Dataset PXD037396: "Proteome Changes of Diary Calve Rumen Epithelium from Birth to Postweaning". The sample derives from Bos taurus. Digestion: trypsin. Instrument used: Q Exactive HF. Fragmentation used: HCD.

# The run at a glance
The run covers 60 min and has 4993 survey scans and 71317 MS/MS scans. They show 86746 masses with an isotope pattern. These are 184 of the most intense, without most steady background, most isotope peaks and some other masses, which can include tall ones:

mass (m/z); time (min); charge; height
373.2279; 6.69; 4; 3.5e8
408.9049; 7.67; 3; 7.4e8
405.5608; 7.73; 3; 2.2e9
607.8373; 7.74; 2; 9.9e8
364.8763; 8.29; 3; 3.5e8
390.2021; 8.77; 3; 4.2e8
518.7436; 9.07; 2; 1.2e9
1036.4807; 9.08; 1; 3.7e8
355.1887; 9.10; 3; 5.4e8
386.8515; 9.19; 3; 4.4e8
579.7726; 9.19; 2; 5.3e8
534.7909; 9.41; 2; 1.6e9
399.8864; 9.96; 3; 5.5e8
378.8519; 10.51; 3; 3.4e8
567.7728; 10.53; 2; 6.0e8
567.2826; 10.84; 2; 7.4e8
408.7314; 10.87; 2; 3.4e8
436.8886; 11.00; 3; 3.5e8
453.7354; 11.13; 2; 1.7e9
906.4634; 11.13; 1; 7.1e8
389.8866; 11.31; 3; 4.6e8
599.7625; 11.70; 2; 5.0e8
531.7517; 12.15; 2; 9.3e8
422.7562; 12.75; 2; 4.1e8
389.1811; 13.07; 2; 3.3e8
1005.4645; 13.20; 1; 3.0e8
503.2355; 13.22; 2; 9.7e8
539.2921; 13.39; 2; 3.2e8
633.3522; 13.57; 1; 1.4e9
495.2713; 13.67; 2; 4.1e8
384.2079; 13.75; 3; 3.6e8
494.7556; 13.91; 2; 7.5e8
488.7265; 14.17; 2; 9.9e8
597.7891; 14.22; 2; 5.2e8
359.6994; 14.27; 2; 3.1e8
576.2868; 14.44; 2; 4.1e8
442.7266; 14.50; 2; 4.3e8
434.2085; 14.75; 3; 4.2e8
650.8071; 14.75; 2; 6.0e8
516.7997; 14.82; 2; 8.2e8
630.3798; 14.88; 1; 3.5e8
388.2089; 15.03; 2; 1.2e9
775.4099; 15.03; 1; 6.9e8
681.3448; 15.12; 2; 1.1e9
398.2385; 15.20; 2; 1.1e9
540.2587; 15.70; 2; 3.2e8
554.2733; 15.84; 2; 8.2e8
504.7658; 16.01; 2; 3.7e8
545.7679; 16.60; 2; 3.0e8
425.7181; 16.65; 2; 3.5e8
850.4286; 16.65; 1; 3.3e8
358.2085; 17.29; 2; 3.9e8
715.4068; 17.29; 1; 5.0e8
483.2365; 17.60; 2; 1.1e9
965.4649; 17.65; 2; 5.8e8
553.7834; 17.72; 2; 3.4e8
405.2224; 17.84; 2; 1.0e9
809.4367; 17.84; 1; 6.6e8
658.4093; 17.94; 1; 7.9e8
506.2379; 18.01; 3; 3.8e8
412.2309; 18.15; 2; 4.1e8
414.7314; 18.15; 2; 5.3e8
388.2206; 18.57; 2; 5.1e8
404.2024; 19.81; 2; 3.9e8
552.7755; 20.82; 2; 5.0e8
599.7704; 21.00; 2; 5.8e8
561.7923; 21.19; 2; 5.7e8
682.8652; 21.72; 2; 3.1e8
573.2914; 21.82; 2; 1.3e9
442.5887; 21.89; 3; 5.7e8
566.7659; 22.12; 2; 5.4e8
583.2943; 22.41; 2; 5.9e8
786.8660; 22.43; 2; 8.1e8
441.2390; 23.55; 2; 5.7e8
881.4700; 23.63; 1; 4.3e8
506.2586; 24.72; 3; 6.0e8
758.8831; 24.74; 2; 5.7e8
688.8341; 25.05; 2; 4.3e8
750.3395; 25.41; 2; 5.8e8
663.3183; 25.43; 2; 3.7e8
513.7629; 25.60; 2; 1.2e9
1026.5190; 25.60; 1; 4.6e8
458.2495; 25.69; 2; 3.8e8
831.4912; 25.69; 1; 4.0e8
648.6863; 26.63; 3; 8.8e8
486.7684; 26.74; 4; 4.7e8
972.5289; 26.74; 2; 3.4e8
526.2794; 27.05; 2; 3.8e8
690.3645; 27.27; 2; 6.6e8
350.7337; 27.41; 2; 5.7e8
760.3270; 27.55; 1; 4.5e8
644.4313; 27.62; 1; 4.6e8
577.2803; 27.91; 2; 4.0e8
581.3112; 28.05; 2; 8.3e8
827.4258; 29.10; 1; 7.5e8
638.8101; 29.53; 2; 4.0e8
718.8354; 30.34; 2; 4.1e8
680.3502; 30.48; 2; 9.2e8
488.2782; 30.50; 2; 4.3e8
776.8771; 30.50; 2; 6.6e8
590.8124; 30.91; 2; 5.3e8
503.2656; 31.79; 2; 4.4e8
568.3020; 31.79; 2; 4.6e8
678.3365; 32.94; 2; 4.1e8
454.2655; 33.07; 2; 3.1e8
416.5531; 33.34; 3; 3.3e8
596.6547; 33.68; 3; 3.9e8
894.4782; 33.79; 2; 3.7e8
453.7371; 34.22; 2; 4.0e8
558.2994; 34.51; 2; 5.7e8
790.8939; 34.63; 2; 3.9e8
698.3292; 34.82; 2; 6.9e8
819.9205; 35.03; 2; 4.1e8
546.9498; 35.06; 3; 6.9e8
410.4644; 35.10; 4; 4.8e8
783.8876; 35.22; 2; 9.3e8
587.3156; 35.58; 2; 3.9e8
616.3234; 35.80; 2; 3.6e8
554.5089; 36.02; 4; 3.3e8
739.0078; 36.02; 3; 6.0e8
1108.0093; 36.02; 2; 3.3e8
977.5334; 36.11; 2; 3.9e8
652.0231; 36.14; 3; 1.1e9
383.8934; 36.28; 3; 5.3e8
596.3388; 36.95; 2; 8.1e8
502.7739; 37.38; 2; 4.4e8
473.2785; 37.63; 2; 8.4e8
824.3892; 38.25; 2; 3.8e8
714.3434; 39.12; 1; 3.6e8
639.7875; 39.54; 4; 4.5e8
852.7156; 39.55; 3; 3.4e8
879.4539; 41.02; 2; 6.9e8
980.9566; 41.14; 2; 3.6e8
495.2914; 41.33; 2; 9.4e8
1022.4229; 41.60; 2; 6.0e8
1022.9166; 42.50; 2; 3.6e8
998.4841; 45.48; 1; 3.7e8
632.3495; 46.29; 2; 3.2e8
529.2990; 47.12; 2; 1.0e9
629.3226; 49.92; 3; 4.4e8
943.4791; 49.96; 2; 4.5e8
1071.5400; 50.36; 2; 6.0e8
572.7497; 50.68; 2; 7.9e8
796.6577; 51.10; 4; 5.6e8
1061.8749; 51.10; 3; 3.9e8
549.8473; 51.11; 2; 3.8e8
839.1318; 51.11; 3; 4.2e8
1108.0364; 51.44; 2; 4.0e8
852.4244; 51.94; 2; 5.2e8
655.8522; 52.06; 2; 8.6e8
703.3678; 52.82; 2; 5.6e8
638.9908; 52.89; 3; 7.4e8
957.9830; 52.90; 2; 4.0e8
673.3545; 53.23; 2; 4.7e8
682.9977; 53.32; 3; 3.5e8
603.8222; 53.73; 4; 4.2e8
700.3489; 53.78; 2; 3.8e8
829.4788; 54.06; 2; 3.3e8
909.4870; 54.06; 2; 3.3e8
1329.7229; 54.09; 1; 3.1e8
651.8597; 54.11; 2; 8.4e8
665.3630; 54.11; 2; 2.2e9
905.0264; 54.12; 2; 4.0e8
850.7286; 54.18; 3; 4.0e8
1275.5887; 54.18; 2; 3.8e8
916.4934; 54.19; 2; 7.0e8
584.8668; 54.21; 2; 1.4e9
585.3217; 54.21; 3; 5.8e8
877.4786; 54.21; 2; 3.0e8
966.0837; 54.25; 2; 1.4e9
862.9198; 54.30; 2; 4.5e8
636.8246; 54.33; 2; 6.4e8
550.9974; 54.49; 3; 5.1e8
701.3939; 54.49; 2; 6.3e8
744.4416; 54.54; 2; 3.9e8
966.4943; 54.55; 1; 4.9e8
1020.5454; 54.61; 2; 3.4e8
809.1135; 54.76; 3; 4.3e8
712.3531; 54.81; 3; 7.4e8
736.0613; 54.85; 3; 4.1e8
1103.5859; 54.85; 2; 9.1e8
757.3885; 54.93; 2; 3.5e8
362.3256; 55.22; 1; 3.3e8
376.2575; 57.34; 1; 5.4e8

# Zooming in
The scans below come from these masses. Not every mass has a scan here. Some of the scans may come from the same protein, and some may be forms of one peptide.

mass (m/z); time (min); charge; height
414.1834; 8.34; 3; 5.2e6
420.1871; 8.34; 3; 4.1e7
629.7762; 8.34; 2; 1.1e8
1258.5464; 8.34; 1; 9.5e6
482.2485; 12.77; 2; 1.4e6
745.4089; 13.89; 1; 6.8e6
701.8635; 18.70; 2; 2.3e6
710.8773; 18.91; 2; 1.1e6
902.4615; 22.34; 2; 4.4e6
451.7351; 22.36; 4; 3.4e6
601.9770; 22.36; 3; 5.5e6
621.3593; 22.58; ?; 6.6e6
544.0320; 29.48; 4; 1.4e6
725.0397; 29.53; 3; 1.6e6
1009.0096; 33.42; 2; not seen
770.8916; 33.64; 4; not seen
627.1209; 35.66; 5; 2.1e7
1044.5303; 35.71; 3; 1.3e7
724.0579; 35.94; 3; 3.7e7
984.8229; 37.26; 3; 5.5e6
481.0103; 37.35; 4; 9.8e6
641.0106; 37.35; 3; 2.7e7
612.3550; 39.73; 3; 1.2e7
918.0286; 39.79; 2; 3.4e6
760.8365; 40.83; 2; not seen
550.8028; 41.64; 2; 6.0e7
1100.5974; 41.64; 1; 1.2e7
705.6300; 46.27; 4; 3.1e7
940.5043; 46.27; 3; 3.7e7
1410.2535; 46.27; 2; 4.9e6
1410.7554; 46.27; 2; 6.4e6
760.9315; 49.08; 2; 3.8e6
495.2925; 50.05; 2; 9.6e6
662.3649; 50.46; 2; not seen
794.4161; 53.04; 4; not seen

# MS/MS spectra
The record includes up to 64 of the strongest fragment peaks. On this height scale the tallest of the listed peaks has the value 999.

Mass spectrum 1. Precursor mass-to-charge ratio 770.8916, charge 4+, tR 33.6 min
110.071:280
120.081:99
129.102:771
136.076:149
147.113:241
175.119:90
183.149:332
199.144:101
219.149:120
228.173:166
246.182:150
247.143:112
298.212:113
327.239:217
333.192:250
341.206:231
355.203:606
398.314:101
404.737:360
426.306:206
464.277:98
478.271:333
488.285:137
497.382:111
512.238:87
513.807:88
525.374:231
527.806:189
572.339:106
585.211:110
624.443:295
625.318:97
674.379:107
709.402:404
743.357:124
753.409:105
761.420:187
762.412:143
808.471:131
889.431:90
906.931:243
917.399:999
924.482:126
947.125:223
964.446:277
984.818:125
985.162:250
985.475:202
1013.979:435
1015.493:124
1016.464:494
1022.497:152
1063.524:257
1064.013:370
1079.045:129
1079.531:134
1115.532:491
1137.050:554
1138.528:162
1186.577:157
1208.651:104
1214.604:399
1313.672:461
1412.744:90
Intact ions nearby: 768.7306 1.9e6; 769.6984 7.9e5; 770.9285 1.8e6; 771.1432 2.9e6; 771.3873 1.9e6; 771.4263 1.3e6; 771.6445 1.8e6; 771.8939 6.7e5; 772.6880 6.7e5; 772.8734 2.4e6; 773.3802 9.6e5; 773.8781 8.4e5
Identified fragments: 147.113 [y1 +K]; 246.182 [y2 +V]; 488.285 [y4 +NQ]; 674.379 [y6 +SV]; 761.420 [y7 +S]; 924.482 [y8 +Y]; 906.931 [y15 2+]; 964.446 [y16 2+ +D]; 1013.979 [y17 2+ +V]; 1063.524 [y18 2+ +V]; 1137.050 [y19 2+ +F]; 1186.577 [y20 2+ +V]; 947.125 [y25 3+]; 984.818 [y26 3+ +L]; 572.339 [b6]; 709.402 [b7 +H]; 355.203 [b7 2+]; 808.471 [b8 +V]; 404.737 [b8 2+]; 478.271 [b9 2+ +F]; 527.806 [b10 2+ +V]; 1022.497 [b18 2+]; 1079.045 [b19 2+ +I]; 129.102 [y1-H2O]; 199.144 [VV internal]; 219.149 [VF-CO internal]; 247.143 [VF internal]; 110.071 [immonium H]; 120.081 [immonium F]; 136.076 [immonium Y]
Putative IDs:
#1 KLGATTHVFVVDC[Carbamidomethyl]SNREEIYSSVNQVK (confident)
Source protein: 17beta-estradiol 17-dehydrogenase (HSD17B13, Q29RS1)
Probably co-isolated: KVVVVVPNEEDWK, charge 2, m/z 770.92; its peaks: 228.173 [b2]; 327.239 [b3]; 333.192 [y2]; 426.306 [b4]; 525.374 [b5]; 624.443 [b6]; 917.399 [y7]; 1016.464 [y8]; 1115.532 [y9]; 1208.651 [b11]; 1214.604 [y10]; 1313.672 [y11]; 1412.744 [y12]

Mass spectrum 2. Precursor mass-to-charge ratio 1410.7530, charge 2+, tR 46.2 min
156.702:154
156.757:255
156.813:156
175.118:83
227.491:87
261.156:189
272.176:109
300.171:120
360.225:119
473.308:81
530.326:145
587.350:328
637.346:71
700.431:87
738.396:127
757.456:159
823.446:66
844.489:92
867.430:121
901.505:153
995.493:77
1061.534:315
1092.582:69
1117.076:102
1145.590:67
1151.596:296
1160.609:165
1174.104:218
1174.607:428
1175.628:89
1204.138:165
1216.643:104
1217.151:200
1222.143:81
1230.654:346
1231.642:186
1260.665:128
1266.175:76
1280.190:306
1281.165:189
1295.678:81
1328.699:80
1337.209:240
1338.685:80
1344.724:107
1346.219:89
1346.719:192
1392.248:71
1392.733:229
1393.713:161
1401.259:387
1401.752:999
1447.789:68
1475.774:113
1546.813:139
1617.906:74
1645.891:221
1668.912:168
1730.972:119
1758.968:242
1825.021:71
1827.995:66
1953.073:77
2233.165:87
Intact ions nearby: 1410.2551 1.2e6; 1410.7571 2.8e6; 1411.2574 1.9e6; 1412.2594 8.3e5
Identified fragments: 261.156 [y2 +NK]; 360.225 [y3 +V]; 473.308 [y4 +L]; 530.326 [y5 +G]; 587.350 [y6 +G]; 700.431 [y7 +L]; 757.456 [y8 +G]; 844.489 [y9 +S]; 901.505 [y10 +G]; 1061.534 [y11 +C[Carbamidomethyl]]; 1174.607 [y12 +I]; 1344.724 [y14 +AV]; 1668.912 [y17 +PQV]; 1825.021 [y18 +R]; 1953.073 [y19 +Q]; 1160.609 [y22 2+ +HTE]; 1204.138 [y23 2+ +S]; 1260.665 [y24 2+ +L]; 300.171 [b2 +WL]; 637.346 [b5 +LSH]; 738.396 [b6 +T]; 867.430 [b7 +E]; 995.493 [b8 +Q]; 1151.596 [b9 +R]; 1475.774 [b12 +PQV]; 1546.813 [b13 +A]; 1645.891 [b14 +V]; 823.446 [b14 2+]; 1758.968 [b15 +I]; 2233.165 [b20]; 1117.076 [b20 2+]; 1145.590 [b21 2+ +G]; 1174.104 [b22 2+ +G]; 1230.654 [b23 2+ +L]; 1280.190 [b24 2+ +V]; 1337.209 [b25 2+ +N]; 1231.642 [b10-NH3]; 1222.143 [b23-NH3 2+]; 1328.699 [b25-NH3 2+]; 272.176 [a2]; 1447.789 [a12]; 1730.972 [a15]; 1401.259 [p-H2O 2+]; 1401.752 [p-NH3 2+]
Putative IDs:
#1 WLLSHTEQRPQVAVIC[Carbamidomethyl]GSGLGGLVNK as its M+1 isotope (confident)
Source protein: Purine nucleoside phosphorylase (PNP, P55859)

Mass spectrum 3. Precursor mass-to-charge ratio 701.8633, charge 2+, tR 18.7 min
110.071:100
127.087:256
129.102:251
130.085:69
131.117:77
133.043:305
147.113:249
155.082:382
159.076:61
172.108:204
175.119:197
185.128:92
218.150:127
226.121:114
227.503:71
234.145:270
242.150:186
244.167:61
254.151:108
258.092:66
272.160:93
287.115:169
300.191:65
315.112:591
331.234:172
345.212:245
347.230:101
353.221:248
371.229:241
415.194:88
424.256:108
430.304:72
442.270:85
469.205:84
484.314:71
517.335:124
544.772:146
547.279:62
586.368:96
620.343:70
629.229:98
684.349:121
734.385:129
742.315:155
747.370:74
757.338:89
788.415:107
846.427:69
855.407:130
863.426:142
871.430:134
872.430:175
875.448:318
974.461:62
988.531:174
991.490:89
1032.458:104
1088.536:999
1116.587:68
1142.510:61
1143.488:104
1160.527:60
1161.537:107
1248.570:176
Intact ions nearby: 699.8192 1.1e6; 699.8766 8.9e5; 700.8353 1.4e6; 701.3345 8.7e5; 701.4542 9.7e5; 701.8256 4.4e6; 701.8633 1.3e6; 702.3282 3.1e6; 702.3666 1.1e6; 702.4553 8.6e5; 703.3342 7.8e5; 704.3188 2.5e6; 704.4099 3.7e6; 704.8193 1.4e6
Identified fragments: 147.113 [y1 +K]; 345.212 [y3 +PT]; 788.415 [y7]; 875.448 [y8 +S]; 988.531 [y9 +L]; 1116.587 [y10 +Q]; 159.076 [b2 +TG]; 415.194 [b4 +QQ]; 129.102 [y1-H2O]; 130.085 [y1-NH3]
Putative IDs:
#1 TGQQLSSDQLPTK (confident)
Source protein: ABI family member 3 binding protein (ABI3BP, A0AAA9SBL0)
Probably co-isolated: GPC[Carbamidomethyl]PQENC[Carbamidomethyl]IISK, charge 2, m/z 701.83; its peaks: 155.082 [b2]; 234.145 [y2]; 315.112 [b3]; 347.230 [y3]; 620.343 [y5]; 734.385 [y6]; 863.426 [y7]; 991.490 [y8]; 1088.536 [y9]; 1248.570 [y10]

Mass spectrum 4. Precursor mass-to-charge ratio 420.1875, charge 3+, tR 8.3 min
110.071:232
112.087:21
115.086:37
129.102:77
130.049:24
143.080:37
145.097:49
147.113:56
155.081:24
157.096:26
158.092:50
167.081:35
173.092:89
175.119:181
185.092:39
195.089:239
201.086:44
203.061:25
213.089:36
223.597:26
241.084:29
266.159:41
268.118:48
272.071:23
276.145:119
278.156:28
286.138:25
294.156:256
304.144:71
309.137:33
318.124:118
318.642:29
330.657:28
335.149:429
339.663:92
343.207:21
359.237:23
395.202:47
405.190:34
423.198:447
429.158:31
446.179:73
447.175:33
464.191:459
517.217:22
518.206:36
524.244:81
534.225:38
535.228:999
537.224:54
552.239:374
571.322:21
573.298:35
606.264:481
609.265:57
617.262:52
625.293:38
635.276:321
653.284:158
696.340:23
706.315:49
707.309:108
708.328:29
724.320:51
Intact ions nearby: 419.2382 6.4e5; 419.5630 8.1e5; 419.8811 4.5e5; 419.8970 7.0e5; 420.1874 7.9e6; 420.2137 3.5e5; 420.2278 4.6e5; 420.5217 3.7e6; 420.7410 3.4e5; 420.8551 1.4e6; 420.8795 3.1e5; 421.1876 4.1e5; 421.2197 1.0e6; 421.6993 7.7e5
Identified fragments: 175.119 [y1 +R]; 335.149 [y2 +C[Carbamidomethyl]]; 464.191 [y3 +E]; 535.228 [y4 +A]; 268.118 [y4 2+]; 606.264 [y5 +A]; 707.309 [y6 +T]; 195.089 [b2 +HG]; 294.156 [b3 +V]; 423.198 [b4 +E]; 552.239 [b5 +E]; 653.284 [b6 +T]; 724.320 [b7 +A]; 158.092 [y1-NH3]; 318.124 [y2-NH3]; 446.179 [y3-H2O]; 223.597 [y3-H2O 2+]; 517.217 [y4-H2O]; 518.206 [y4-NH3]; 276.145 [b3-H2O]; 405.190 [b4-H2O]; 534.225 [b5-H2O]; 635.276 [b6-H2O]; 706.315 [b7-H2O]; 266.159 [a3]; 395.202 [a4]; 524.244 [a5]; 625.293 [a6]; 115.086 [AA-CO internal]; 129.102 [GV-CO internal]; 143.080 [AA internal]; 145.097 [TA-CO internal]; 155.081 [TA-H2O internal]; 157.096 [GV internal]; 173.092 [TA internal]; 201.086 [AE internal]; 286.138 [GVE internal]; 110.071 [immonium H]; 112.087 [immonium R-NH3]
Putative IDs:
#1 HGVEETAAEC[Carbamidomethyl]R (confident)
Source protein: 17beta-estradiol 17-dehydrogenase (HSD17B13, Q29RS1)

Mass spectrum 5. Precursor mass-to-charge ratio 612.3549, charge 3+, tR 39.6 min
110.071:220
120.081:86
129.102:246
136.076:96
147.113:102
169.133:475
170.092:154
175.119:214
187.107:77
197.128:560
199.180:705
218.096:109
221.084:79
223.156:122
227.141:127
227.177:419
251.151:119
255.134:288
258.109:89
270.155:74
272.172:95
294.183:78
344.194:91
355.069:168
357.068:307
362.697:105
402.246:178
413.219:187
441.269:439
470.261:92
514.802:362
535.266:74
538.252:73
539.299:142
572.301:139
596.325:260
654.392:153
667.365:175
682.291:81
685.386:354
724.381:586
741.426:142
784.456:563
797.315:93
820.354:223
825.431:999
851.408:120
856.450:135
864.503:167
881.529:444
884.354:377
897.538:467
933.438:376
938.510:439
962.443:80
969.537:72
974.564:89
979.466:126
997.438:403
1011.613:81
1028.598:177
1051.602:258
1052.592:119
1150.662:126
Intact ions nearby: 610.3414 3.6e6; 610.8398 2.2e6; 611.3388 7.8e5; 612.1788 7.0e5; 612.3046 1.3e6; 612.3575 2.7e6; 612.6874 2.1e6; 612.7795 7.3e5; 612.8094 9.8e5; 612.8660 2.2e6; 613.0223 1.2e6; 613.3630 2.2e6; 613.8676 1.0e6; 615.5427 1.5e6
Identified fragments: 175.119 [y1 +R]; 402.246 [y4 +GIG]; 539.299 [y5 +H]; 270.155 [y5 2+]; 596.325 [y6 +G]; 667.365 [y7 +A]; 724.381 [y8 +G]; 362.697 [y8 2+]; 825.431 [y9 +T]; 413.219 [y9 2+]; 938.510 [y10 +I]; 1051.602 [y11 +L]; 1150.662 [y12 +V]; 572.301 [b6]; 685.386 [b7 +I]; 784.456 [b8 +V]; 897.538 [b9 +L]; 258.109 [AGE internal]; 110.071 [immonium H]
Putative IDs:
#1 KSVAGEIVLITGAGHGIGR (confident)
Source protein: 17beta-estradiol 17-dehydrogenase (HSD17B13, Q29RS1)

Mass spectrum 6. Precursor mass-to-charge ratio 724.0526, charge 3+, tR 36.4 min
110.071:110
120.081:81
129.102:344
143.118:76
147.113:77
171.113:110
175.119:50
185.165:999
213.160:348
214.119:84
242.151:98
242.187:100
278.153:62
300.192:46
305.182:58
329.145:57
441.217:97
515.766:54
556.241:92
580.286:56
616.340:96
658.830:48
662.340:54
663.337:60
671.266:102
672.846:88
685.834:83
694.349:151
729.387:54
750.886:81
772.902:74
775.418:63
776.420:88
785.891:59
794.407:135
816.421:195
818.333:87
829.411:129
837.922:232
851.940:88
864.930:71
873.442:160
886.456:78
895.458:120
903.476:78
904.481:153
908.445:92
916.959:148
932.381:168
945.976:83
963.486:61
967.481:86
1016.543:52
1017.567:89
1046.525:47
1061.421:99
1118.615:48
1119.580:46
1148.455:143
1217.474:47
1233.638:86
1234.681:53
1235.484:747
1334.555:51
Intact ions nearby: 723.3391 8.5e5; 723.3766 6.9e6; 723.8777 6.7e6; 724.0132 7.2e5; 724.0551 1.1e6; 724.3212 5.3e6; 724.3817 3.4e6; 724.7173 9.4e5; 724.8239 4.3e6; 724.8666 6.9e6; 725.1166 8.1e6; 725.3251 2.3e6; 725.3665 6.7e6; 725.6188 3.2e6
Identified fragments: nothing assigned
Putative IDs: no reliable match

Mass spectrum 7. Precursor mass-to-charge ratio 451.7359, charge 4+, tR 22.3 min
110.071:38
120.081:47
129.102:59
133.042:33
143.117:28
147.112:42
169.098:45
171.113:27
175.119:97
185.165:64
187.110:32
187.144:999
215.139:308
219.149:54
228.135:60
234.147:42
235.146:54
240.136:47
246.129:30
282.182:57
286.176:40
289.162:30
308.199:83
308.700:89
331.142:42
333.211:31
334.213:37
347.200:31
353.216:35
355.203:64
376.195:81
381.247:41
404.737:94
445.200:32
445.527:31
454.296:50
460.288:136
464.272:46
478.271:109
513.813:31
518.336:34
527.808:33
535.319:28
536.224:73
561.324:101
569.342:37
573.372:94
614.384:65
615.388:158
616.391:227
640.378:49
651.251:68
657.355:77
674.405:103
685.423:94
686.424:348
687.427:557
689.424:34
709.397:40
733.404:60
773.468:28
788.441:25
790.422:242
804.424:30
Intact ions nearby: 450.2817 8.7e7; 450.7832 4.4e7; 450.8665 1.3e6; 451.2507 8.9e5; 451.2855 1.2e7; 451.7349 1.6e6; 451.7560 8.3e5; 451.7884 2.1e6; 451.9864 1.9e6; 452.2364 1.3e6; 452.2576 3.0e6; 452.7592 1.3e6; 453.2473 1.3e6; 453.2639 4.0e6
Against scan 1, the neutral mass is about 1276.62 Da lighter. Shared peaks include scan 1's b7, b7 2+, b8 2+, b9 2+ and b10 2+.
Identified fragments: 175.119 [y1 +R]; 289.162 [y2 +N]; 376.195 [y3 +S]; 536.224 [y4 +C[Carbamidomethyl]]; 651.251 [y5 +D]; 709.397 [b7]; 355.203 [b7 2+]; 404.737 [b8 2+ +V]; 478.271 [b9 2+ +F]; 527.808 [b10 2+ +V]; 282.182 [b3-NH3]; 353.216 [b4-NH3]; 110.071 [immonium H]; 120.081 [immonium F]; 133.042 [immonium C(cam)]
Putative IDs:
#1 KLGATTHVFVVDC[Carbamidomethyl]SNR (fairly confident)
Source protein: 17beta-estradiol 17-dehydrogenase (HSD17B13, Q29RS1)
Probably co-isolated: TIAPALVSK, charge 2, m/z 450.28; its peaks: 147.112 [y1]; 215.139 [b2]; 234.147 [y2]; 286.176 [b3]; 333.211 [y3]; 614.384 [y6]; 685.423 [y7]

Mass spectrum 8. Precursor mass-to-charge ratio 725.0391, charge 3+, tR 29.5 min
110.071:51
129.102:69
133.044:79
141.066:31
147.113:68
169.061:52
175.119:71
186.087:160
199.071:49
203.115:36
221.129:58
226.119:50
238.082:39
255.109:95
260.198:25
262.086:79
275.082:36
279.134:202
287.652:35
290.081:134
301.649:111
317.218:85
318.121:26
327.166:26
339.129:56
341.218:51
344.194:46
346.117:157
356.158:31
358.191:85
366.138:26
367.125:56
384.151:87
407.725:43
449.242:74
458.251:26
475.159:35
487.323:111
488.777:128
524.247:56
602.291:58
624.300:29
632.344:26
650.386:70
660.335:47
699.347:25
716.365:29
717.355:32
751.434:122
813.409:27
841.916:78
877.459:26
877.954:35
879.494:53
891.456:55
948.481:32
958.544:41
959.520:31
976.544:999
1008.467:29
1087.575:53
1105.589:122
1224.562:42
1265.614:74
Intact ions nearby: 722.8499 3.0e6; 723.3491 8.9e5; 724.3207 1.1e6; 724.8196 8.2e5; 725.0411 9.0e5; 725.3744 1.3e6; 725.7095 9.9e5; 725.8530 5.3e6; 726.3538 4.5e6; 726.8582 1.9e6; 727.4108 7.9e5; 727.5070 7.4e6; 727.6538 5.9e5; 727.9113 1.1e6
Identified fragments: 279.134 [y2 +PY]; 602.291 [b5]; 301.649 [b5 2+]; 358.191 [b6 2+ +I]; 407.725 [b7 2+ +V]; 458.251 [b8 2+ +T]; 716.365 [b13 2+]; 813.409 [b15 2+ +GH]; 841.916 [b16 2+ +G]; 891.456 [b17 2+ +V]; 449.242 [b8-H2O 2+]; 110.071 [immonium H]; 133.044 [immonium C(cam)]
Putative IDs:
#1 RNHGHIVTVASVC[Carbamidomethyl]GHGVIPY (fairly confident)
Source protein: 17beta-estradiol 17-dehydrogenase (HSD17B13, Q29RS1)

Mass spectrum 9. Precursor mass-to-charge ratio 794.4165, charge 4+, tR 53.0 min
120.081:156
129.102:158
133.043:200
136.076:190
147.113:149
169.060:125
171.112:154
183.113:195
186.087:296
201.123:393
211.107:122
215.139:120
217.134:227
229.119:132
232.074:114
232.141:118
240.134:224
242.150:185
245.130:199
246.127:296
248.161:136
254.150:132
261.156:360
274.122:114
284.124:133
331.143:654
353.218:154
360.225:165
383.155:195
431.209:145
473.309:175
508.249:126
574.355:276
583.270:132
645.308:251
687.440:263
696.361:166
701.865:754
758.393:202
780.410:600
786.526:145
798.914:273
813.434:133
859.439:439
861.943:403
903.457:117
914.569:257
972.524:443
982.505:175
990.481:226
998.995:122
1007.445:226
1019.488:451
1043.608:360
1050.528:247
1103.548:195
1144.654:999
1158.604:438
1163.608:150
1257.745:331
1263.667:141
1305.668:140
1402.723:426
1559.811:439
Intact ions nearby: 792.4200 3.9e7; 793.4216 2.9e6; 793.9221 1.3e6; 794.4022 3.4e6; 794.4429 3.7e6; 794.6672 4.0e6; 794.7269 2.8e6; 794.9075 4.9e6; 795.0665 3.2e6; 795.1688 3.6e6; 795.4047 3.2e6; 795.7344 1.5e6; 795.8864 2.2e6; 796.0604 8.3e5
Identified fragments: 147.113 [y1 +K]; 248.161 [y2 +T]; 1050.528 [y9]; 1163.608 [y10 +L]; 696.361 [y12 2+ +DL]; 1559.811 [y14 +PA]; 780.410 [y14 2+]; 861.943 [y15 2+ +Y]; 982.505 [y18 2+ +GAI]; 229.119 [b2 +EV]; 813.434 [b8]; 129.102 [y1-H2O]; 211.107 [b2-H2O]; 383.155 [b4-H2O]; 583.270 [b6-H2O]; 201.123 [a2]; 242.150 [GAI internal]; 284.124 [PAD internal]; 136.076 [immonium Y]
Putative IDs:
#1 EVGDVTIVVNNAGAIYPADLLSTKDEEITK (fairly confident)
Source protein: 17beta-estradiol 17-dehydrogenase (HSD17B13, Q29RS1)
Probably co-isolated: VAC[Carbamidomethyl]ITEQVLTLVNK, charge 2, m/z 794.45; its peaks: 171.112 [b2]; 261.156 [y2]; 331.143 [b3]; 360.225 [y3]; 473.309 [y4]; 574.355 [y5]; 687.440 [y6]; 914.569 [y8]; 1043.608 [y9]; 1144.654 [y10]; 1257.745 [y11]

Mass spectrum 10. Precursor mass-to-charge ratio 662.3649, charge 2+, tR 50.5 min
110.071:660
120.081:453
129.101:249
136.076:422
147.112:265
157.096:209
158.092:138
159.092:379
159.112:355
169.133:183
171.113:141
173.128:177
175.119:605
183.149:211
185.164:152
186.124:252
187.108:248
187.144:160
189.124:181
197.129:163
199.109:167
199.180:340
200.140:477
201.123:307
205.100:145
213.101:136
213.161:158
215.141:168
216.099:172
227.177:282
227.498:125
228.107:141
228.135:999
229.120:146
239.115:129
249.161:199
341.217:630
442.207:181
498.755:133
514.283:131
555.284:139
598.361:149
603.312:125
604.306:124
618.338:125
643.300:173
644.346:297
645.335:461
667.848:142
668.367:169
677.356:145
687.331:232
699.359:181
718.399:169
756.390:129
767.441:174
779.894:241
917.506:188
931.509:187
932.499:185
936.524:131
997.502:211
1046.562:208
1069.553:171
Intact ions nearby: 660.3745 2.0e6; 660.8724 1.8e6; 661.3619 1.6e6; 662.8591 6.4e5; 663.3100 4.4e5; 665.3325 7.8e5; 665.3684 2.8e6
Identified fragments: 213.101 [y2 +GH]; 442.207 [y5 +TGA]; 555.284 [y6 +I]; 668.367 [y7 +L]; 767.441 [y8 +V]; 187.108 [b2 +SV]; 159.112 [a2]; 110.071 [immonium H]
Putative IDs:
#1 SVAGEIVLITGAGH (tentative)
Source protein: 17beta-estradiol 17-dehydrogenase (HSD17B13, Q29RS1), if the peptide is right

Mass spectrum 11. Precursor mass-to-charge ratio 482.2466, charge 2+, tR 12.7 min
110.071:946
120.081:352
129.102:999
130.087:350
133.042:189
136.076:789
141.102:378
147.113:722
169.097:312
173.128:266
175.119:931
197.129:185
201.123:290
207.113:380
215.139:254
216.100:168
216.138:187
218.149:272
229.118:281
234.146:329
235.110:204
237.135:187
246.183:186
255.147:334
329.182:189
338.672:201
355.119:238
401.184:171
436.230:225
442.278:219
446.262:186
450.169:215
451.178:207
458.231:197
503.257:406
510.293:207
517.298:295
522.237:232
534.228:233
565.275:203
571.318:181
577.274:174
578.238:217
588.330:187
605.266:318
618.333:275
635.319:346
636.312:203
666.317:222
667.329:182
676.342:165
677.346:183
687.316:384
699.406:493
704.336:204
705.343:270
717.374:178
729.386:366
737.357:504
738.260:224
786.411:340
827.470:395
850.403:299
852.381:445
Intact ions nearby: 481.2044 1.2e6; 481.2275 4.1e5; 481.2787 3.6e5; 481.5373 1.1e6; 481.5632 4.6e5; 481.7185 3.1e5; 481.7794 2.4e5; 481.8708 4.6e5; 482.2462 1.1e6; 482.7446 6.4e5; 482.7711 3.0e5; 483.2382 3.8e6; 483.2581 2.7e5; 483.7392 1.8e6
Identified fragments: 147.113 [y1 +K]; 246.183 [y2 +V]; 667.329 [y5 +EEY]; 169.097 [b2 +[Delta:H(2)C(2)]-AA]; 129.102 [y1-H2O]; 130.087 [y1-NH3]; 141.102 [a2]; 136.076 [immonium Y]
Putative IDs:
#1 [Delta:H(2)C(2)]-AAQEEYVK (doubtful)
#2 YATGEPAVR (doubtful)
Different peptides fit this precursor.
Source protein: Fructose-bisphosphate aldolase (ALDOA, A0ABI0NJ70), if the peptide is right

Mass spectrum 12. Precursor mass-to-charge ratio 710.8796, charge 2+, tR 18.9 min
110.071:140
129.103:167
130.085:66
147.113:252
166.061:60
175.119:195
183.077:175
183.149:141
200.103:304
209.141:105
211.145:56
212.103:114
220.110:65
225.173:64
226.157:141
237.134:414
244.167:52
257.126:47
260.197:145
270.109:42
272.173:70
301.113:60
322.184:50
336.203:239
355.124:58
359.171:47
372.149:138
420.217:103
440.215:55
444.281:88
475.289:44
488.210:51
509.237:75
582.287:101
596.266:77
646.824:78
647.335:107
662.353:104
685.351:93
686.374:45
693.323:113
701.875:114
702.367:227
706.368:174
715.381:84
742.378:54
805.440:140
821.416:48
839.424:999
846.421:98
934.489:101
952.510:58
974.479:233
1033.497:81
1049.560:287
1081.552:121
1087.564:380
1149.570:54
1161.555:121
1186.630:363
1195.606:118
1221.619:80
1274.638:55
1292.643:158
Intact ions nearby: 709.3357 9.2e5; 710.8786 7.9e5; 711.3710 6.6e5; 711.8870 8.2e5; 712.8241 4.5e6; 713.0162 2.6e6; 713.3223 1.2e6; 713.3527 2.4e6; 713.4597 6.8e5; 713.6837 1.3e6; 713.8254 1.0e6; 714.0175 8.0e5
Identified fragments: 147.113 [y1 +K]; 260.197 [y2 +L]; 475.289 [y4 +SQ]; 706.368 [y7 +GSS]; 805.440 [y8 +V]; 934.489 [y9 +E]; 1081.552 [y10 +F]; 1195.606 [y11 +N]; 1292.643 [y12 +P]; 646.824 [y12 2+]; 226.157 [b2 +KP]; 715.381 [b6]; 1033.497 [b10]; 1161.555 [b11 +Q]; 1274.638 [b12 +L]; 129.103 [y1-H2O]; 130.085 [y1-NH3]; 322.184 [b3-H2O]; 701.875 [p-H2O 2+]; 702.367 [p-NH3 2+]; 359.171 [PNF internal]
Putative IDs:
#1 KPNFEVGSSSQLK (confident)
Source protein: Anamorsin (CIAPIN1, Q5EAC7)

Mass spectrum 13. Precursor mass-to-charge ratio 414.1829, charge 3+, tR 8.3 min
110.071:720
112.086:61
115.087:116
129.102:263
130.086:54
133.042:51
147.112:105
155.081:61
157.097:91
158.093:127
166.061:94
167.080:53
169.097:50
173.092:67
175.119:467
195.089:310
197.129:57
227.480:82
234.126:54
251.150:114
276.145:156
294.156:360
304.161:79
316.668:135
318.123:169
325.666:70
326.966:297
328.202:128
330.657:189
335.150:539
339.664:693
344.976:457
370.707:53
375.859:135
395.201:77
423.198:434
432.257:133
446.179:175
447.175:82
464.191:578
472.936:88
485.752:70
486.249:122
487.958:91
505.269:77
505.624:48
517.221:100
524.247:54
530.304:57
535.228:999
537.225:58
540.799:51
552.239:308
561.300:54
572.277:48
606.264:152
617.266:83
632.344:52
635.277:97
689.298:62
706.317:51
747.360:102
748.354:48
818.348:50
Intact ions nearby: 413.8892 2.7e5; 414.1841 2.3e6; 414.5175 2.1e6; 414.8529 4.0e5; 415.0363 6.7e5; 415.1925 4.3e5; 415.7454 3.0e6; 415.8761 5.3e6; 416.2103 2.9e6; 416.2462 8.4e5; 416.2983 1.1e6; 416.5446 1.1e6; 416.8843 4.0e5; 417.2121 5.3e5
Compared with scan 4, the neutral mass is about 18.01 Da lighter. The peaks in common include that scan's b3, b4, b5, y1, y2, y3, y4 and y5. Shifted by that mass: scan 4's b6 to 635.277, b7 to 706.317, y6 to 689.298.
Identified fragments: 175.119 [y1 +R]; 335.150 [y2 +C[Carbamidomethyl]]; 464.191 [y3 +E]; 535.228 [y4 +A]; 606.264 [y5 +A]; 689.298 [y6 +T[Dehydrated]]; 818.348 [y7 +E]; 195.089 [b2 +HG]; 294.156 [b3 +V]; 423.198 [b4 +E]; 552.239 [b5 +E]; 635.277 [b6 +T[Dehydrated]]; 706.317 [b7 +A]; 158.093 [y1-NH3]; 318.123 [y2-NH3]; 446.179 [y3-H2O]; 517.221 [y4-H2O]; 276.145 [b3-H2O]; 617.266 [b6-H2O]; 395.201 [a4]; 524.247 [a5]; 129.102 [GV-CO internal]; 155.081 [T[Dehydrated]A internal]; 157.097 [GV internal]; 110.071 [immonium H]; 112.086 [immonium R-NH3]; 133.042 [immonium C(cam)]
Putative IDs:
#1 HGVEET[Dehydrated]AAEC[Carbamidomethyl]R (fairly confident)
Source protein: 17beta-estradiol 17-dehydrogenase (HSD17B13, Q29RS1)

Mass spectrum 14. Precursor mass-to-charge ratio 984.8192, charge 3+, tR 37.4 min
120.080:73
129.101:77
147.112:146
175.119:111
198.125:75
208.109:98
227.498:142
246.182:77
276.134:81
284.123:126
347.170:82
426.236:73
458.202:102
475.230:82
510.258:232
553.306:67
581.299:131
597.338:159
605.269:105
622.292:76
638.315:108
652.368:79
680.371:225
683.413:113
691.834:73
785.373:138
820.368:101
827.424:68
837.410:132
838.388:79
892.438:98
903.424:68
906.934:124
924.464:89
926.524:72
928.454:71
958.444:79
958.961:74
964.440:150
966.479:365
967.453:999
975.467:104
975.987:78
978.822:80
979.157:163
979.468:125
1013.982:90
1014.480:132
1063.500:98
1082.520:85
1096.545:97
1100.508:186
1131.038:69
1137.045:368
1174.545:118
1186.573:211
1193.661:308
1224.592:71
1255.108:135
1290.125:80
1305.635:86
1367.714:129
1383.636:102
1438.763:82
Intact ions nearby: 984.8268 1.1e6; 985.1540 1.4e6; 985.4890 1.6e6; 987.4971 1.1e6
Compared with scan 1, the neutral mass is about 128.10 Da lighter. The peaks in common include that scan's y2, y8, y15 2+, y16 2+, y17 2+, y18 2+, y19 2+ and y20 2+. Moved by the same mass, divided by the ion's charge: scan 1's b7 to 581.299 (b6 here), b8 to 680.371 (b7 here), b18 2+ to 958.444 (b17 2+ here).
Identified fragments: 147.112 [y1 +K]; 246.182 [y2 +V]; 924.464 [y8]; 906.934 [y15 2+]; 964.440 [y16 2+ +D]; 1013.982 [y17 2+ +V]; 1063.500 [y18 2+ +V]; 1137.045 [y19 2+ +F]; 1186.573 [y20 2+ +V]; 1255.108 [y21 2+ +H]; 1305.635 [y22 2+ +T]; 581.299 [b6]; 680.371 [b7 +V]; 926.524 [b9 +FV]; 958.444 [b17 2+]; 1096.545 [b19 2+ +IY]; 1290.125 [b23 2+]; 129.101 [y1-H2O]; 426.236 [b5-H2O]; 1131.038 [b20-H2O 2+]; 1174.545 [b21-H2O 2+]; 1224.592 [b22-NH3 2+]; 553.306 [a6]; 978.822 [p-H2O 3+]; 979.157 [p-NH3 3+]; 120.080 [immonium F]; 1014.480 [y17 2+ M+1]
Putative IDs:
#1 LGATTHVFVVDC[Carbamidomethyl]SNREEIYSSVNQVK (confident)
Source protein: 17beta-estradiol 17-dehydrogenase (HSD17B13, Q29RS1)

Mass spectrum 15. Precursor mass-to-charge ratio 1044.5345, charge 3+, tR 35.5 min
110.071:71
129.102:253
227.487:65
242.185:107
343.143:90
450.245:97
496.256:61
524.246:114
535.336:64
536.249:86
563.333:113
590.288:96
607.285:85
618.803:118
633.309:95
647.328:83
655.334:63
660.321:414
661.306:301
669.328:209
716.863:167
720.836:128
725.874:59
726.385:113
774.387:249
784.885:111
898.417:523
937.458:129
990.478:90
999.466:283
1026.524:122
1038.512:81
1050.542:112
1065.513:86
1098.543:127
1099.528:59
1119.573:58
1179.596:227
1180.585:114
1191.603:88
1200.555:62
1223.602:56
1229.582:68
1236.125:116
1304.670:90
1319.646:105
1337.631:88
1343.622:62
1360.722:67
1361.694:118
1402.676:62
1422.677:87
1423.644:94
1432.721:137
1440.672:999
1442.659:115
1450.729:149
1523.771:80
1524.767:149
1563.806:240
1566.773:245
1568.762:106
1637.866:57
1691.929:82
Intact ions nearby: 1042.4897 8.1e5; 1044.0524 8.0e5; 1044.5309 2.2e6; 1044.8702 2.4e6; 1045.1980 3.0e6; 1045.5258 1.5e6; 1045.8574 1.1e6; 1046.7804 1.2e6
Identified fragments: 536.249 [y4]; 607.285 [y5 +A]; 898.417 [y8 +PGH]; 999.466 [y9 +T]; 1098.543 [y10 +V]; 1229.582 [y11 +M]; 1343.622 [y12 +N]; 1440.672 [y13 +P]; 720.836 [y13 2+]; 1568.762 [y14 +K]; 784.885 [y14 2+]; 1236.125 [y22 2+]; 1304.670 [y23 2+ +H]; 524.246 [b5]; 661.306 [b6 +H]; 774.387 [b7 +I]; 937.458 [b8 +Y]; 1050.542 [b9 +L]; 1179.596 [b10 +E]; 590.288 [b10 2+]; 618.803 [b11 2+ +G]; 1337.631 [b12 +T]; 669.328 [b12 2+]; 1450.729 [b13 +L]; 725.874 [b13 2+]; 1563.806 [b14 +L]; 1691.929 [b15 +K]; 129.102 [y1-H2O]; 1422.677 [y13-H2O]; 1423.644 [y13-NH3]; 1319.646 [b12-H2O]; 660.321 [b12-H2O 2+]; 1432.721 [b13-H2O]; 716.863 [b13-H2O 2+]; 633.309 [a6]; 1038.512 [p-H2O 3+]; 242.185 [LK internal]; 343.143 [PNM internal]; 110.071 [immonium H]
Putative IDs:
#1 ALSDHHIYLEGTLLKPNMVTPGHAC[Carbamidomethyl]TQK (confident)
Source protein: Fructose-bisphosphate aldolase (ALDOA, A0ABI0NJ70)

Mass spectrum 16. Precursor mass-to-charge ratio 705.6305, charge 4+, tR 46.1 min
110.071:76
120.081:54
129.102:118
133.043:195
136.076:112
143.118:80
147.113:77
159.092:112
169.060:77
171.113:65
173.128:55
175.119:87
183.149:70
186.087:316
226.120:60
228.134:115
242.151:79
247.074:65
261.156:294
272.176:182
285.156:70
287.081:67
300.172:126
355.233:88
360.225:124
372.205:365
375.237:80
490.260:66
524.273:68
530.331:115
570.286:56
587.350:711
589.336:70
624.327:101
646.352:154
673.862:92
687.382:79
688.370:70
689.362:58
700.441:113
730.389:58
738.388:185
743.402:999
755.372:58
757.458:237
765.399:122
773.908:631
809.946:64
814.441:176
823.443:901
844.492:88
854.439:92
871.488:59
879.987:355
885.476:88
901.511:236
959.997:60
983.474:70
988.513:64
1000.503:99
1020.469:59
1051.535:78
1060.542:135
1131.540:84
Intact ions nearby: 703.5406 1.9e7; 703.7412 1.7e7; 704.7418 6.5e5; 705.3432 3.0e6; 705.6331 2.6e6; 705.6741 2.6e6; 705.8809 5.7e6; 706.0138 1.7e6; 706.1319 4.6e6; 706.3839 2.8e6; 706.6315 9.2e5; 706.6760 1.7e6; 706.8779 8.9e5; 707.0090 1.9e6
Identified fragments: 147.113 [y1 +K]; 261.156 [y2 +N]; 360.225 [y3 +V]; 530.331 [y5 +GL]; 587.350 [y6 +G]; 700.441 [y7 +L]; 757.458 [y8 +G]; 844.492 [y9 +S]; 901.511 [y10 +G]; 300.172 [b2 +WL]; 738.388 [b6]; 773.908 [b13 2+]; 823.443 [b14 2+ +V]; 879.987 [b15 2+ +I]; 959.997 [b16 2+ +C[Carbamidomethyl]]; 988.513 [b17 2+ +G]; 1060.542 [b19 2+ +SG]; 129.102 [y1-H2O]; 765.399 [b13-NH3 2+]; 814.441 [b14-H2O 2+]; 1051.535 [b19-H2O 2+]; 272.176 [a2]; 143.118 [VA-CO internal]; 171.113 [VA internal]; 226.120 [PQ internal]; 228.134 [QV internal]; 285.156 [GLGG internal]; 110.071 [immonium H]; 133.043 [immonium C(cam)]; 159.092 [immonium W]
Putative IDs:
#1 WLLSHTEQRPQVAVIC[Carbamidomethyl]GSGLGGLVNK (confident)
Source protein: Purine nucleoside phosphorylase (PNP, P55859)

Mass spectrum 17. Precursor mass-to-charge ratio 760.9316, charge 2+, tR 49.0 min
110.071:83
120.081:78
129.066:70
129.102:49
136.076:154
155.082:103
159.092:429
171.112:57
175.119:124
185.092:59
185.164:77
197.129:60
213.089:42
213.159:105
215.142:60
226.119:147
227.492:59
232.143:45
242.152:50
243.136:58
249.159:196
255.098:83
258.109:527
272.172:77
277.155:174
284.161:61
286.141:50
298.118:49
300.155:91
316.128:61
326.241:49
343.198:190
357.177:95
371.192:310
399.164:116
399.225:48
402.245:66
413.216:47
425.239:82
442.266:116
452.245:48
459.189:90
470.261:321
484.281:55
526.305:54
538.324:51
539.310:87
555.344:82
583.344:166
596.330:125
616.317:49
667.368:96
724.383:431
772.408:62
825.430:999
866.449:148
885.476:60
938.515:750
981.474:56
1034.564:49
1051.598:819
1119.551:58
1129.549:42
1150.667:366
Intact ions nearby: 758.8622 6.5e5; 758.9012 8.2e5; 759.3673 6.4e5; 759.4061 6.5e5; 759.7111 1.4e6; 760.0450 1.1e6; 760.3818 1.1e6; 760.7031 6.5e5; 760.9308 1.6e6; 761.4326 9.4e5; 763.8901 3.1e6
Against scan 5, this peptide measures about 314.19 Da lighter. Shared peaks include that scan's y6, y7, y8, y9, y9 2+, y10, y11 and y12. Moved by the same mass: scan 5's b6 to 258.109 (b3 here), b7 to 371.192 (b4 here), b8 to 470.261 (b5 here), b9 to 583.344 (b6 here).
Identified fragments: 175.119 [y1 +R]; 232.143 [y2 +G]; 402.245 [y4 +GI]; 539.310 [y5 +H]; 596.330 [y6 +G]; 667.368 [y7 +A]; 724.383 [y8 +G]; 825.430 [y9 +T]; 413.216 [y9 2+]; 938.515 [y10 +I]; 1051.598 [y11 +L]; 526.305 [y11 2+]; 1150.667 [y12 +V]; 129.066 [b2 +AG]; 258.109 [b3 +E]; 371.192 [b4 +I]; 470.261 [b5 +V]; 583.344 [b6 +L]; 1034.564 [y11-NH3]; 452.245 [b5-H2O]; 343.198 [a4]; 442.266 [a5]; 171.112 [GI internal]; 185.164 [IV-CO internal]; 213.159 [IV internal]; 300.155 [GEI internal]; 326.241 [IVL internal]; 399.225 [GEIV internal]; 110.071 [immonium H]
Putative IDs:
#1 AGEIVLITGAGHGIGR (confident)
Source protein: 17beta-estradiol 17-dehydrogenase (HSD17B13, Q29RS1)

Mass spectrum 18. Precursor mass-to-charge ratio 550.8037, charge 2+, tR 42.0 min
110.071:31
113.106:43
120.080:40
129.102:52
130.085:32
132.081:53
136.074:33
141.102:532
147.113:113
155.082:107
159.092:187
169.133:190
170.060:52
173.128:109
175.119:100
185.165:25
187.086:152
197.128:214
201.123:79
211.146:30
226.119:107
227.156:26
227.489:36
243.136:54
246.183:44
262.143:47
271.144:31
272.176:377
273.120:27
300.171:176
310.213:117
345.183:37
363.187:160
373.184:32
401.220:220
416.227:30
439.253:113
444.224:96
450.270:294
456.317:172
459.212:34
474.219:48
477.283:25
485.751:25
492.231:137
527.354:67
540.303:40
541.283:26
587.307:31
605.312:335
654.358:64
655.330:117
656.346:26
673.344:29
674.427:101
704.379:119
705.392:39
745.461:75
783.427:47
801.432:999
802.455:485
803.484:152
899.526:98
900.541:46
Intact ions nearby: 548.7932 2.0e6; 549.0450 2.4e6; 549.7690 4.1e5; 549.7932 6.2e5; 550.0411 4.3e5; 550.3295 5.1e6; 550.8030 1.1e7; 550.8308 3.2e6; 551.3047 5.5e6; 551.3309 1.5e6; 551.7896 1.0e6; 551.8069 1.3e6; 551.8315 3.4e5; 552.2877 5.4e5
Identified fragments: 147.113 [y1 +K]; 262.143 [y2 +D]; 363.187 [y3 +T]; 492.231 [y4 +E]; 605.312 [y5 +L]; 704.379 [y6 +V]; 801.432 [y7 +P]; 401.220 [y7 2+]; 300.171 [b2 +IW]; 129.102 [y1-H2O]; 130.085 [y1-NH3]; 345.183 [y3-H2O]; 474.219 [y4-H2O]; 587.307 [y5-H2O]; 783.427 [y7-H2O]; 485.751 [y8-NH3 2+]; 272.176 [a2]; 169.133 [PV-CO internal]; 197.128 [PV internal]; 243.136 [LE internal]; 310.213 [PVL internal]; 439.253 [PVLE internal]; 459.212 [LETD internal]; 540.303 [PVLET internal]; 655.330 [PVLETD internal]; 159.092 [immonium W]
Putative IDs:
#1 IWPVLETDK (confident)
Source protein: 17beta-estradiol 17-dehydrogenase (HSD17B13, Q29RS1)
Probably co-isolated: ISPGAFAPLVK, charge 2, m/z 550.33; its peaks: 201.123 [b2]; 246.183 [y2]; 456.317 [y4]; 527.354 [y5]; 674.427 [y6]; 745.461 [y7]

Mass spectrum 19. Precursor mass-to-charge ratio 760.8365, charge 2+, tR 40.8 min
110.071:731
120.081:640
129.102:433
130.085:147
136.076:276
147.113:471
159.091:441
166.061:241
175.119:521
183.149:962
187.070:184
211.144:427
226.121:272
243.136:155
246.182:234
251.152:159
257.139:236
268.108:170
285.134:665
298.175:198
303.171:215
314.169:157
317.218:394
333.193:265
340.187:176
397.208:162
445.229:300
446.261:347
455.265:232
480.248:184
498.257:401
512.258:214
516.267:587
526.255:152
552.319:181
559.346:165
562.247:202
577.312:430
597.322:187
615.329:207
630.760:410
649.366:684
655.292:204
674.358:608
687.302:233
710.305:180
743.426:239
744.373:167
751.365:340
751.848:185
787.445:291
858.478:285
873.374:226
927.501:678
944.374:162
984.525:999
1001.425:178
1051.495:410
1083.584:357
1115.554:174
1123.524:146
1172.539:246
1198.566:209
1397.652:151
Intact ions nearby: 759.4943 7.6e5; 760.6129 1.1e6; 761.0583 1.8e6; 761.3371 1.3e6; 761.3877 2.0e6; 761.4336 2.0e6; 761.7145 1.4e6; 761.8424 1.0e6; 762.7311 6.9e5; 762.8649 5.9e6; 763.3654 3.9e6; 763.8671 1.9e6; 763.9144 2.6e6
Identified fragments: 147.113 [y1 +K]; 333.193 [y2 +W]; 577.312 [y4 +PF]; 687.302 [y10 2+]; 285.134 [b2 +FH]; 129.102 [y1-H2O]; 130.085 [y1-NH3]; 1172.539 [y9-CH4SO]; 257.139 [a2]; 110.071 [immonium H]; 120.081 [immonium F]; 136.076 [immonium Y]; 159.091 [immonium W]
Putative IDs:
#1 FHM[Oxidation]YEGYPFWK (confident)
Source protein: Purine nucleoside phosphorylase (PNP, P55859)

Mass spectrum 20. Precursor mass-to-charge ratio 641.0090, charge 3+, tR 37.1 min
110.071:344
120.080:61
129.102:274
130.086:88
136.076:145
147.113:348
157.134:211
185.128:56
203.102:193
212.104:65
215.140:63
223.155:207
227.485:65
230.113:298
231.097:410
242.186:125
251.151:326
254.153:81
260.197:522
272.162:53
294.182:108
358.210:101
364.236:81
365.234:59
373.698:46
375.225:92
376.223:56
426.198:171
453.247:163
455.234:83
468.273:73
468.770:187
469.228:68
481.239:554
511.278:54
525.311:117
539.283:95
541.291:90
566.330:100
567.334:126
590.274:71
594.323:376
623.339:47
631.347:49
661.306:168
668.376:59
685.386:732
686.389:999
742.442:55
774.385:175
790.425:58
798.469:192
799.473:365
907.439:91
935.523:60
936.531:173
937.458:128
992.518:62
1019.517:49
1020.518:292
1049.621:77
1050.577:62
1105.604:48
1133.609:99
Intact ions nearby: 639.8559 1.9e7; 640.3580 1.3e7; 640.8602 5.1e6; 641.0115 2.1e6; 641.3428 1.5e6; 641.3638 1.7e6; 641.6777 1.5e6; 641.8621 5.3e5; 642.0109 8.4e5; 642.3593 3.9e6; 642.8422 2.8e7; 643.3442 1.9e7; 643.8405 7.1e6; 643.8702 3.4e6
Against scan 15, this peptide measures about 1210.58 Da lighter. Recurring here: that scan's b6, b7 and b8.
Identified fragments: 230.113 [y2 +PN]; 358.210 [y3 +K]; 742.442 [y7]; 185.128 [b2 +AL]; 272.162 [b3 +S]; 661.306 [b6 +DHH]; 774.385 [b7 +I]; 937.458 [b8 +Y]; 469.228 [b8 2+]; 212.104 [y2-H2O]; 254.153 [b3-H2O]; 157.134 [a2]; 110.071 [immonium H]; 136.076 [immonium Y]
Putative IDs:
#1 ALSDHHIYLEGTLLKPN (fairly confident)
Source protein: Fructose-bisphosphate aldolase (ALDOA, A0ABI0NJ70)

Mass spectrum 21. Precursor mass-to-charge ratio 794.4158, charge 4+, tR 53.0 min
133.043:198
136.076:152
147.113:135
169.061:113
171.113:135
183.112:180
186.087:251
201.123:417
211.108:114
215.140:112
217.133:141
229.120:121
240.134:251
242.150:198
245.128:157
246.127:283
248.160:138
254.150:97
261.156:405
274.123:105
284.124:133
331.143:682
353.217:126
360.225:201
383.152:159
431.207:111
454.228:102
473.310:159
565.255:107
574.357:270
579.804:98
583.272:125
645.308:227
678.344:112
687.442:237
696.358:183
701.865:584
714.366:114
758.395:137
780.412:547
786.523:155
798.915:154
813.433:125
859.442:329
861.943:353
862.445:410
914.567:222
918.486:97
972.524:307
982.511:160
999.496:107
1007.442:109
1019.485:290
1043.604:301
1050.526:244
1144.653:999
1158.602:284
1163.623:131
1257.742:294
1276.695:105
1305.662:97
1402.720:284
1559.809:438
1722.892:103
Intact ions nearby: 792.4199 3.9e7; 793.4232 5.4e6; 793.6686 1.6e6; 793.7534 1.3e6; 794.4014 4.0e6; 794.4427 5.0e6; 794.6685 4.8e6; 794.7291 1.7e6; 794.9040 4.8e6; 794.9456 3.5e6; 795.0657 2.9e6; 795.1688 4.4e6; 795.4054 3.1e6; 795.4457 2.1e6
The same precursor as scan 9 and at about the same time. The peaks in common include that scan's y2, y9, y10, y12 2+, y14, y14 2+, y15 2+ and y18 2+.
Identified fragments: 147.113 [y1 +K]; 248.160 [y2 +T]; 862.445 [y7]; 1050.526 [y9 +ST]; 1163.623 [y10 +L]; 1276.695 [y11 +L]; 696.358 [y12 2+ +D]; 1559.809 [y14 +PA]; 780.412 [y14 2+]; 1722.892 [y15 +Y]; 861.943 [y15 2+]; 918.486 [y16 2+ +I]; 982.511 [y18 2+ +GA]; 229.120 [b2 +EV]; 714.366 [b7]; 813.433 [b8 +V]; 211.108 [b2-H2O]; 383.152 [b4-H2O]; 583.272 [b6-H2O]; 201.123 [a2]; 242.150 [GAI internal]; 284.124 [PAD internal]; 136.076 [immonium Y]
Putative IDs:
#1 EVGDVTIVVNNAGAIYPADLLSTKDEEITK (fairly confident)
Source protein: 17beta-estradiol 17-dehydrogenase (HSD17B13, Q29RS1)
Probably co-isolated: VAC[Carbamidomethyl]ITEQVLTLVNK, charge 2, m/z 794.45; its peaks: 171.113 [b2]; 261.156 [y2]; 331.143 [b3]; 360.225 [y3]; 473.310 [y4]; 574.357 [y5]; 687.442 [y6]; 914.567 [y8]; 1043.604 [y9]; 1144.653 [y10]; 1257.742 [y11]

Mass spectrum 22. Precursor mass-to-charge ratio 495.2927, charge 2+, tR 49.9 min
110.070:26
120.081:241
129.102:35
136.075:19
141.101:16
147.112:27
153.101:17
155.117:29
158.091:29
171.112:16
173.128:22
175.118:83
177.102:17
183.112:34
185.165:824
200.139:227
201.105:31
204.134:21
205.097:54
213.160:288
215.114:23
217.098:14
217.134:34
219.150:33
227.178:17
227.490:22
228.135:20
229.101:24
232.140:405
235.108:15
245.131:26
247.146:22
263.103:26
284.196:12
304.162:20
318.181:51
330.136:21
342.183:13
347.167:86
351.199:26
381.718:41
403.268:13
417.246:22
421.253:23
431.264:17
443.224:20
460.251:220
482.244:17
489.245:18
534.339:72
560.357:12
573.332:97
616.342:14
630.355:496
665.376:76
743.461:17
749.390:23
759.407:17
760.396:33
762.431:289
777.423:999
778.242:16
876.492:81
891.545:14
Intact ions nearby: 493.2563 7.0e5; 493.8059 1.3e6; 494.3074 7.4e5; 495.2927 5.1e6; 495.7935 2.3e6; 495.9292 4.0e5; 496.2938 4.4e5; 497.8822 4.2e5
Identified fragments: 175.118 [y1 +R]; 232.140 [y2 +G]; 347.167 [y3 +N[Deamidated]]; 460.251 [y4 +L]; 573.332 [y5 +I]; 630.355 [y6 +G]; 777.423 [y7 +F]; 876.492 [y8 +V]; 213.160 [b2 +LV]; 417.246 [b4 +FG]; 158.091 [y1-NH3]; 215.114 [y2-NH3]; 330.136 [y3-NH3]; 443.224 [y4-NH3]; 760.396 [y7-NH3]; 185.165 [a2]; 171.112 [GI internal]; 177.102 [FG-CO internal]; 205.097 [FG internal]; 219.150 [VF-CO internal]; 247.146 [VF internal]; 284.196 [GIL internal]; 304.162 [VFG internal]; 318.181 [FGI internal]; 431.264 [FGIL internal]; 120.081 [immonium F]
Putative IDs:
#1 LVFGILN[Deamidated]GR (confident)
Source protein: Purine nucleoside phosphorylase (PNP, P55859)

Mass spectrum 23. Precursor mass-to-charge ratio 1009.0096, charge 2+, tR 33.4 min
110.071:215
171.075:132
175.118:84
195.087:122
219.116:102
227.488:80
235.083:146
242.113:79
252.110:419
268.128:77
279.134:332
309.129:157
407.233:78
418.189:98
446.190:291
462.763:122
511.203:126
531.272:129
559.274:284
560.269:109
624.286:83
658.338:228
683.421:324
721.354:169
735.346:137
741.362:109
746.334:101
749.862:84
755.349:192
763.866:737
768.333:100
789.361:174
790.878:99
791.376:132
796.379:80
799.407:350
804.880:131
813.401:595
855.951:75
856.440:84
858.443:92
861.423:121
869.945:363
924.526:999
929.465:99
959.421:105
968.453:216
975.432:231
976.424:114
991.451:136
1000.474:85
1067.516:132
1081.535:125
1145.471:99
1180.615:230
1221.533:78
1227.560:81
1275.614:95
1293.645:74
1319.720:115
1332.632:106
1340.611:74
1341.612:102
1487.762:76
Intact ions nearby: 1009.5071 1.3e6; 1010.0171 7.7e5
Relative to scan 8, this peptide measures about 156.09 Da lighter. Shared peaks include scan 8's y2. Shifted by that mass, divided by the ion's charge: that scan's b5 to 446.190 (b4 here), b15 2+ to 735.346 (b14 2+ here), b16 2+ to 763.866 (b15 2+ here), b17 2+ to 813.401 (b16 2+ here).
Identified fragments: 279.134 [y2 +PY]; 252.110 [b2 +NH]; 309.129 [b3 +G]; 446.190 [b4 +H]; 559.274 [b5 +I]; 658.338 [b6 +V]; 858.443 [b8 +TV]; 1275.614 [b12]; 1332.632 [b13 +G]; 735.346 [b14 2+ +H]; 763.866 [b15 2+ +G]; 813.401 [b16 2+ +V]; 869.945 [b17 2+ +I]; 235.083 [b2-NH3]; 755.349 [b15-NH3 2+]; 804.880 [b16-NH3 2+]; 861.423 [b17-NH3 2+]; 1000.474 [p-NH3 2+]; 195.087 [HG internal]; 110.071 [immonium H]
Putative IDs:
#1 NHGHIVTVASVC[Carbamidomethyl]GHGVIPY (confident)
Source protein: 17beta-estradiol 17-dehydrogenase (HSD17B13, Q29RS1)

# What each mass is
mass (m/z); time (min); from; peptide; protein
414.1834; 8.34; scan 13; HGVEET[Dehydrated]AAEC[Carbamidomethyl]R; HSD17B13
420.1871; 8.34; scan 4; HGVEETAAEC[Carbamidomethyl]R; HSD17B13
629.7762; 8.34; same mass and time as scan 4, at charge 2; HGVEETAAEC[Carbamidomethyl]R; HSD17B13
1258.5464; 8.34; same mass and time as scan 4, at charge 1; HGVEETAAEC[Carbamidomethyl]R; HSD17B13
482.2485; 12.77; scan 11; [Delta:H(2)C(2)]-AAQEEYVK (only a guess); ALDOA, if the peptide is right
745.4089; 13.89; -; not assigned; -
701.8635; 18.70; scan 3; TGQQLSSDQLPTK; ABI3BP
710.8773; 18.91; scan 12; KPNFEVGSSSQLK; CIAPIN1
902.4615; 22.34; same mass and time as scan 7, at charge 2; KLGATTHVFVVDC[Carbamidomethyl]SNR; HSD17B13
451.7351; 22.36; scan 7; KLGATTHVFVVDC[Carbamidomethyl]SNR; HSD17B13
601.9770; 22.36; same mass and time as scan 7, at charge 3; KLGATTHVFVVDC[Carbamidomethyl]SNR; HSD17B13
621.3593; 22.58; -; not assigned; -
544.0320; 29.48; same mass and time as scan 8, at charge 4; RNHGHIVTVASVC[Carbamidomethyl]GHGVIPY; HSD17B13
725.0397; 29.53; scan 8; RNHGHIVTVASVC[Carbamidomethyl]GHGVIPY; HSD17B13
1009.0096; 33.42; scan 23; NHGHIVTVASVC[Carbamidomethyl]GHGVIPY; HSD17B13
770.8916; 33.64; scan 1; KLGATTHVFVVDC[Carbamidomethyl]SNREEIYSSVNQVK; HSD17B13
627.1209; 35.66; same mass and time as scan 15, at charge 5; ALSDHHIYLEGTLLKPNMVTPGHAC[Carbamidomethyl]TQK; ALDOA
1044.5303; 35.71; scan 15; ALSDHHIYLEGTLLKPNMVTPGHAC[Carbamidomethyl]TQK; ALDOA
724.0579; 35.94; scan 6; not assigned; -
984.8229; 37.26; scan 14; LGATTHVFVVDC[Carbamidomethyl]SNREEIYSSVNQVK; HSD17B13
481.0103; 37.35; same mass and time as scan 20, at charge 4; ALSDHHIYLEGTLLKPN; ALDOA
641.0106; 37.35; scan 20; ALSDHHIYLEGTLLKPN; ALDOA
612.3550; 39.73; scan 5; KSVAGEIVLITGAGHGIGR; HSD17B13
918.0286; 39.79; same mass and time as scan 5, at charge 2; KSVAGEIVLITGAGHGIGR; HSD17B13
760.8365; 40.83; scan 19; FHM[Oxidation]YEGYPFWK; PNP
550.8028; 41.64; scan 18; IWPVLETDK; HSD17B13
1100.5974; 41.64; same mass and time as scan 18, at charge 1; IWPVLETDK; HSD17B13
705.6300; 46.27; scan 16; WLLSHTEQRPQVAVIC[Carbamidomethyl]GSGLGGLVNK; PNP
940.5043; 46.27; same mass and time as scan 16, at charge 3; WLLSHTEQRPQVAVIC[Carbamidomethyl]GSGLGGLVNK; PNP
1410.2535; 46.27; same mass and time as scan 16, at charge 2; WLLSHTEQRPQVAVIC[Carbamidomethyl]GSGLGGLVNK; PNP
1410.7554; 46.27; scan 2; WLLSHTEQRPQVAVIC[Carbamidomethyl]GSGLGGLVNK as its M+1 isotope; PNP
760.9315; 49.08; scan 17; AGEIVLITGAGHGIGR; HSD17B13
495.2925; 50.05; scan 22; LVFGILN[Deamidated]GR; PNP
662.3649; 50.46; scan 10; SVAGEIVLITGAGH (uncertain); HSD17B13, if the peptide is right
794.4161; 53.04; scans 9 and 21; EVGDVTIVVNNAGAIYPADLLSTKDEEITK; HSD17B13

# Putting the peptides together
- Scans 1, 4, 5, 7, 8, 9, 13, 14, 17, 18, 21 and 23: 10 peptides of 17beta-estradiol 17-dehydrogenase (HSD17B13, Q29RS1). These scans cover residues 32-50, 71-108, 110-139, 162-181 and 233-241 of its 300 residues. Scan 10 may belong here too.
- Scans 2, 16, 19 and 22: 3 peptides of Purine nucleoside phosphorylase (PNP, P55859). These scans cover residues 16-41, 68-76 and 85-95 of its 289 residues.
- Scans 15 and 20: 2 peptides of Fructose-bisphosphate aldolase (ALDOA, A0ABI0NJ70). These scans cover residues 297-324 of its 445 residues. Scan 11 may belong here too.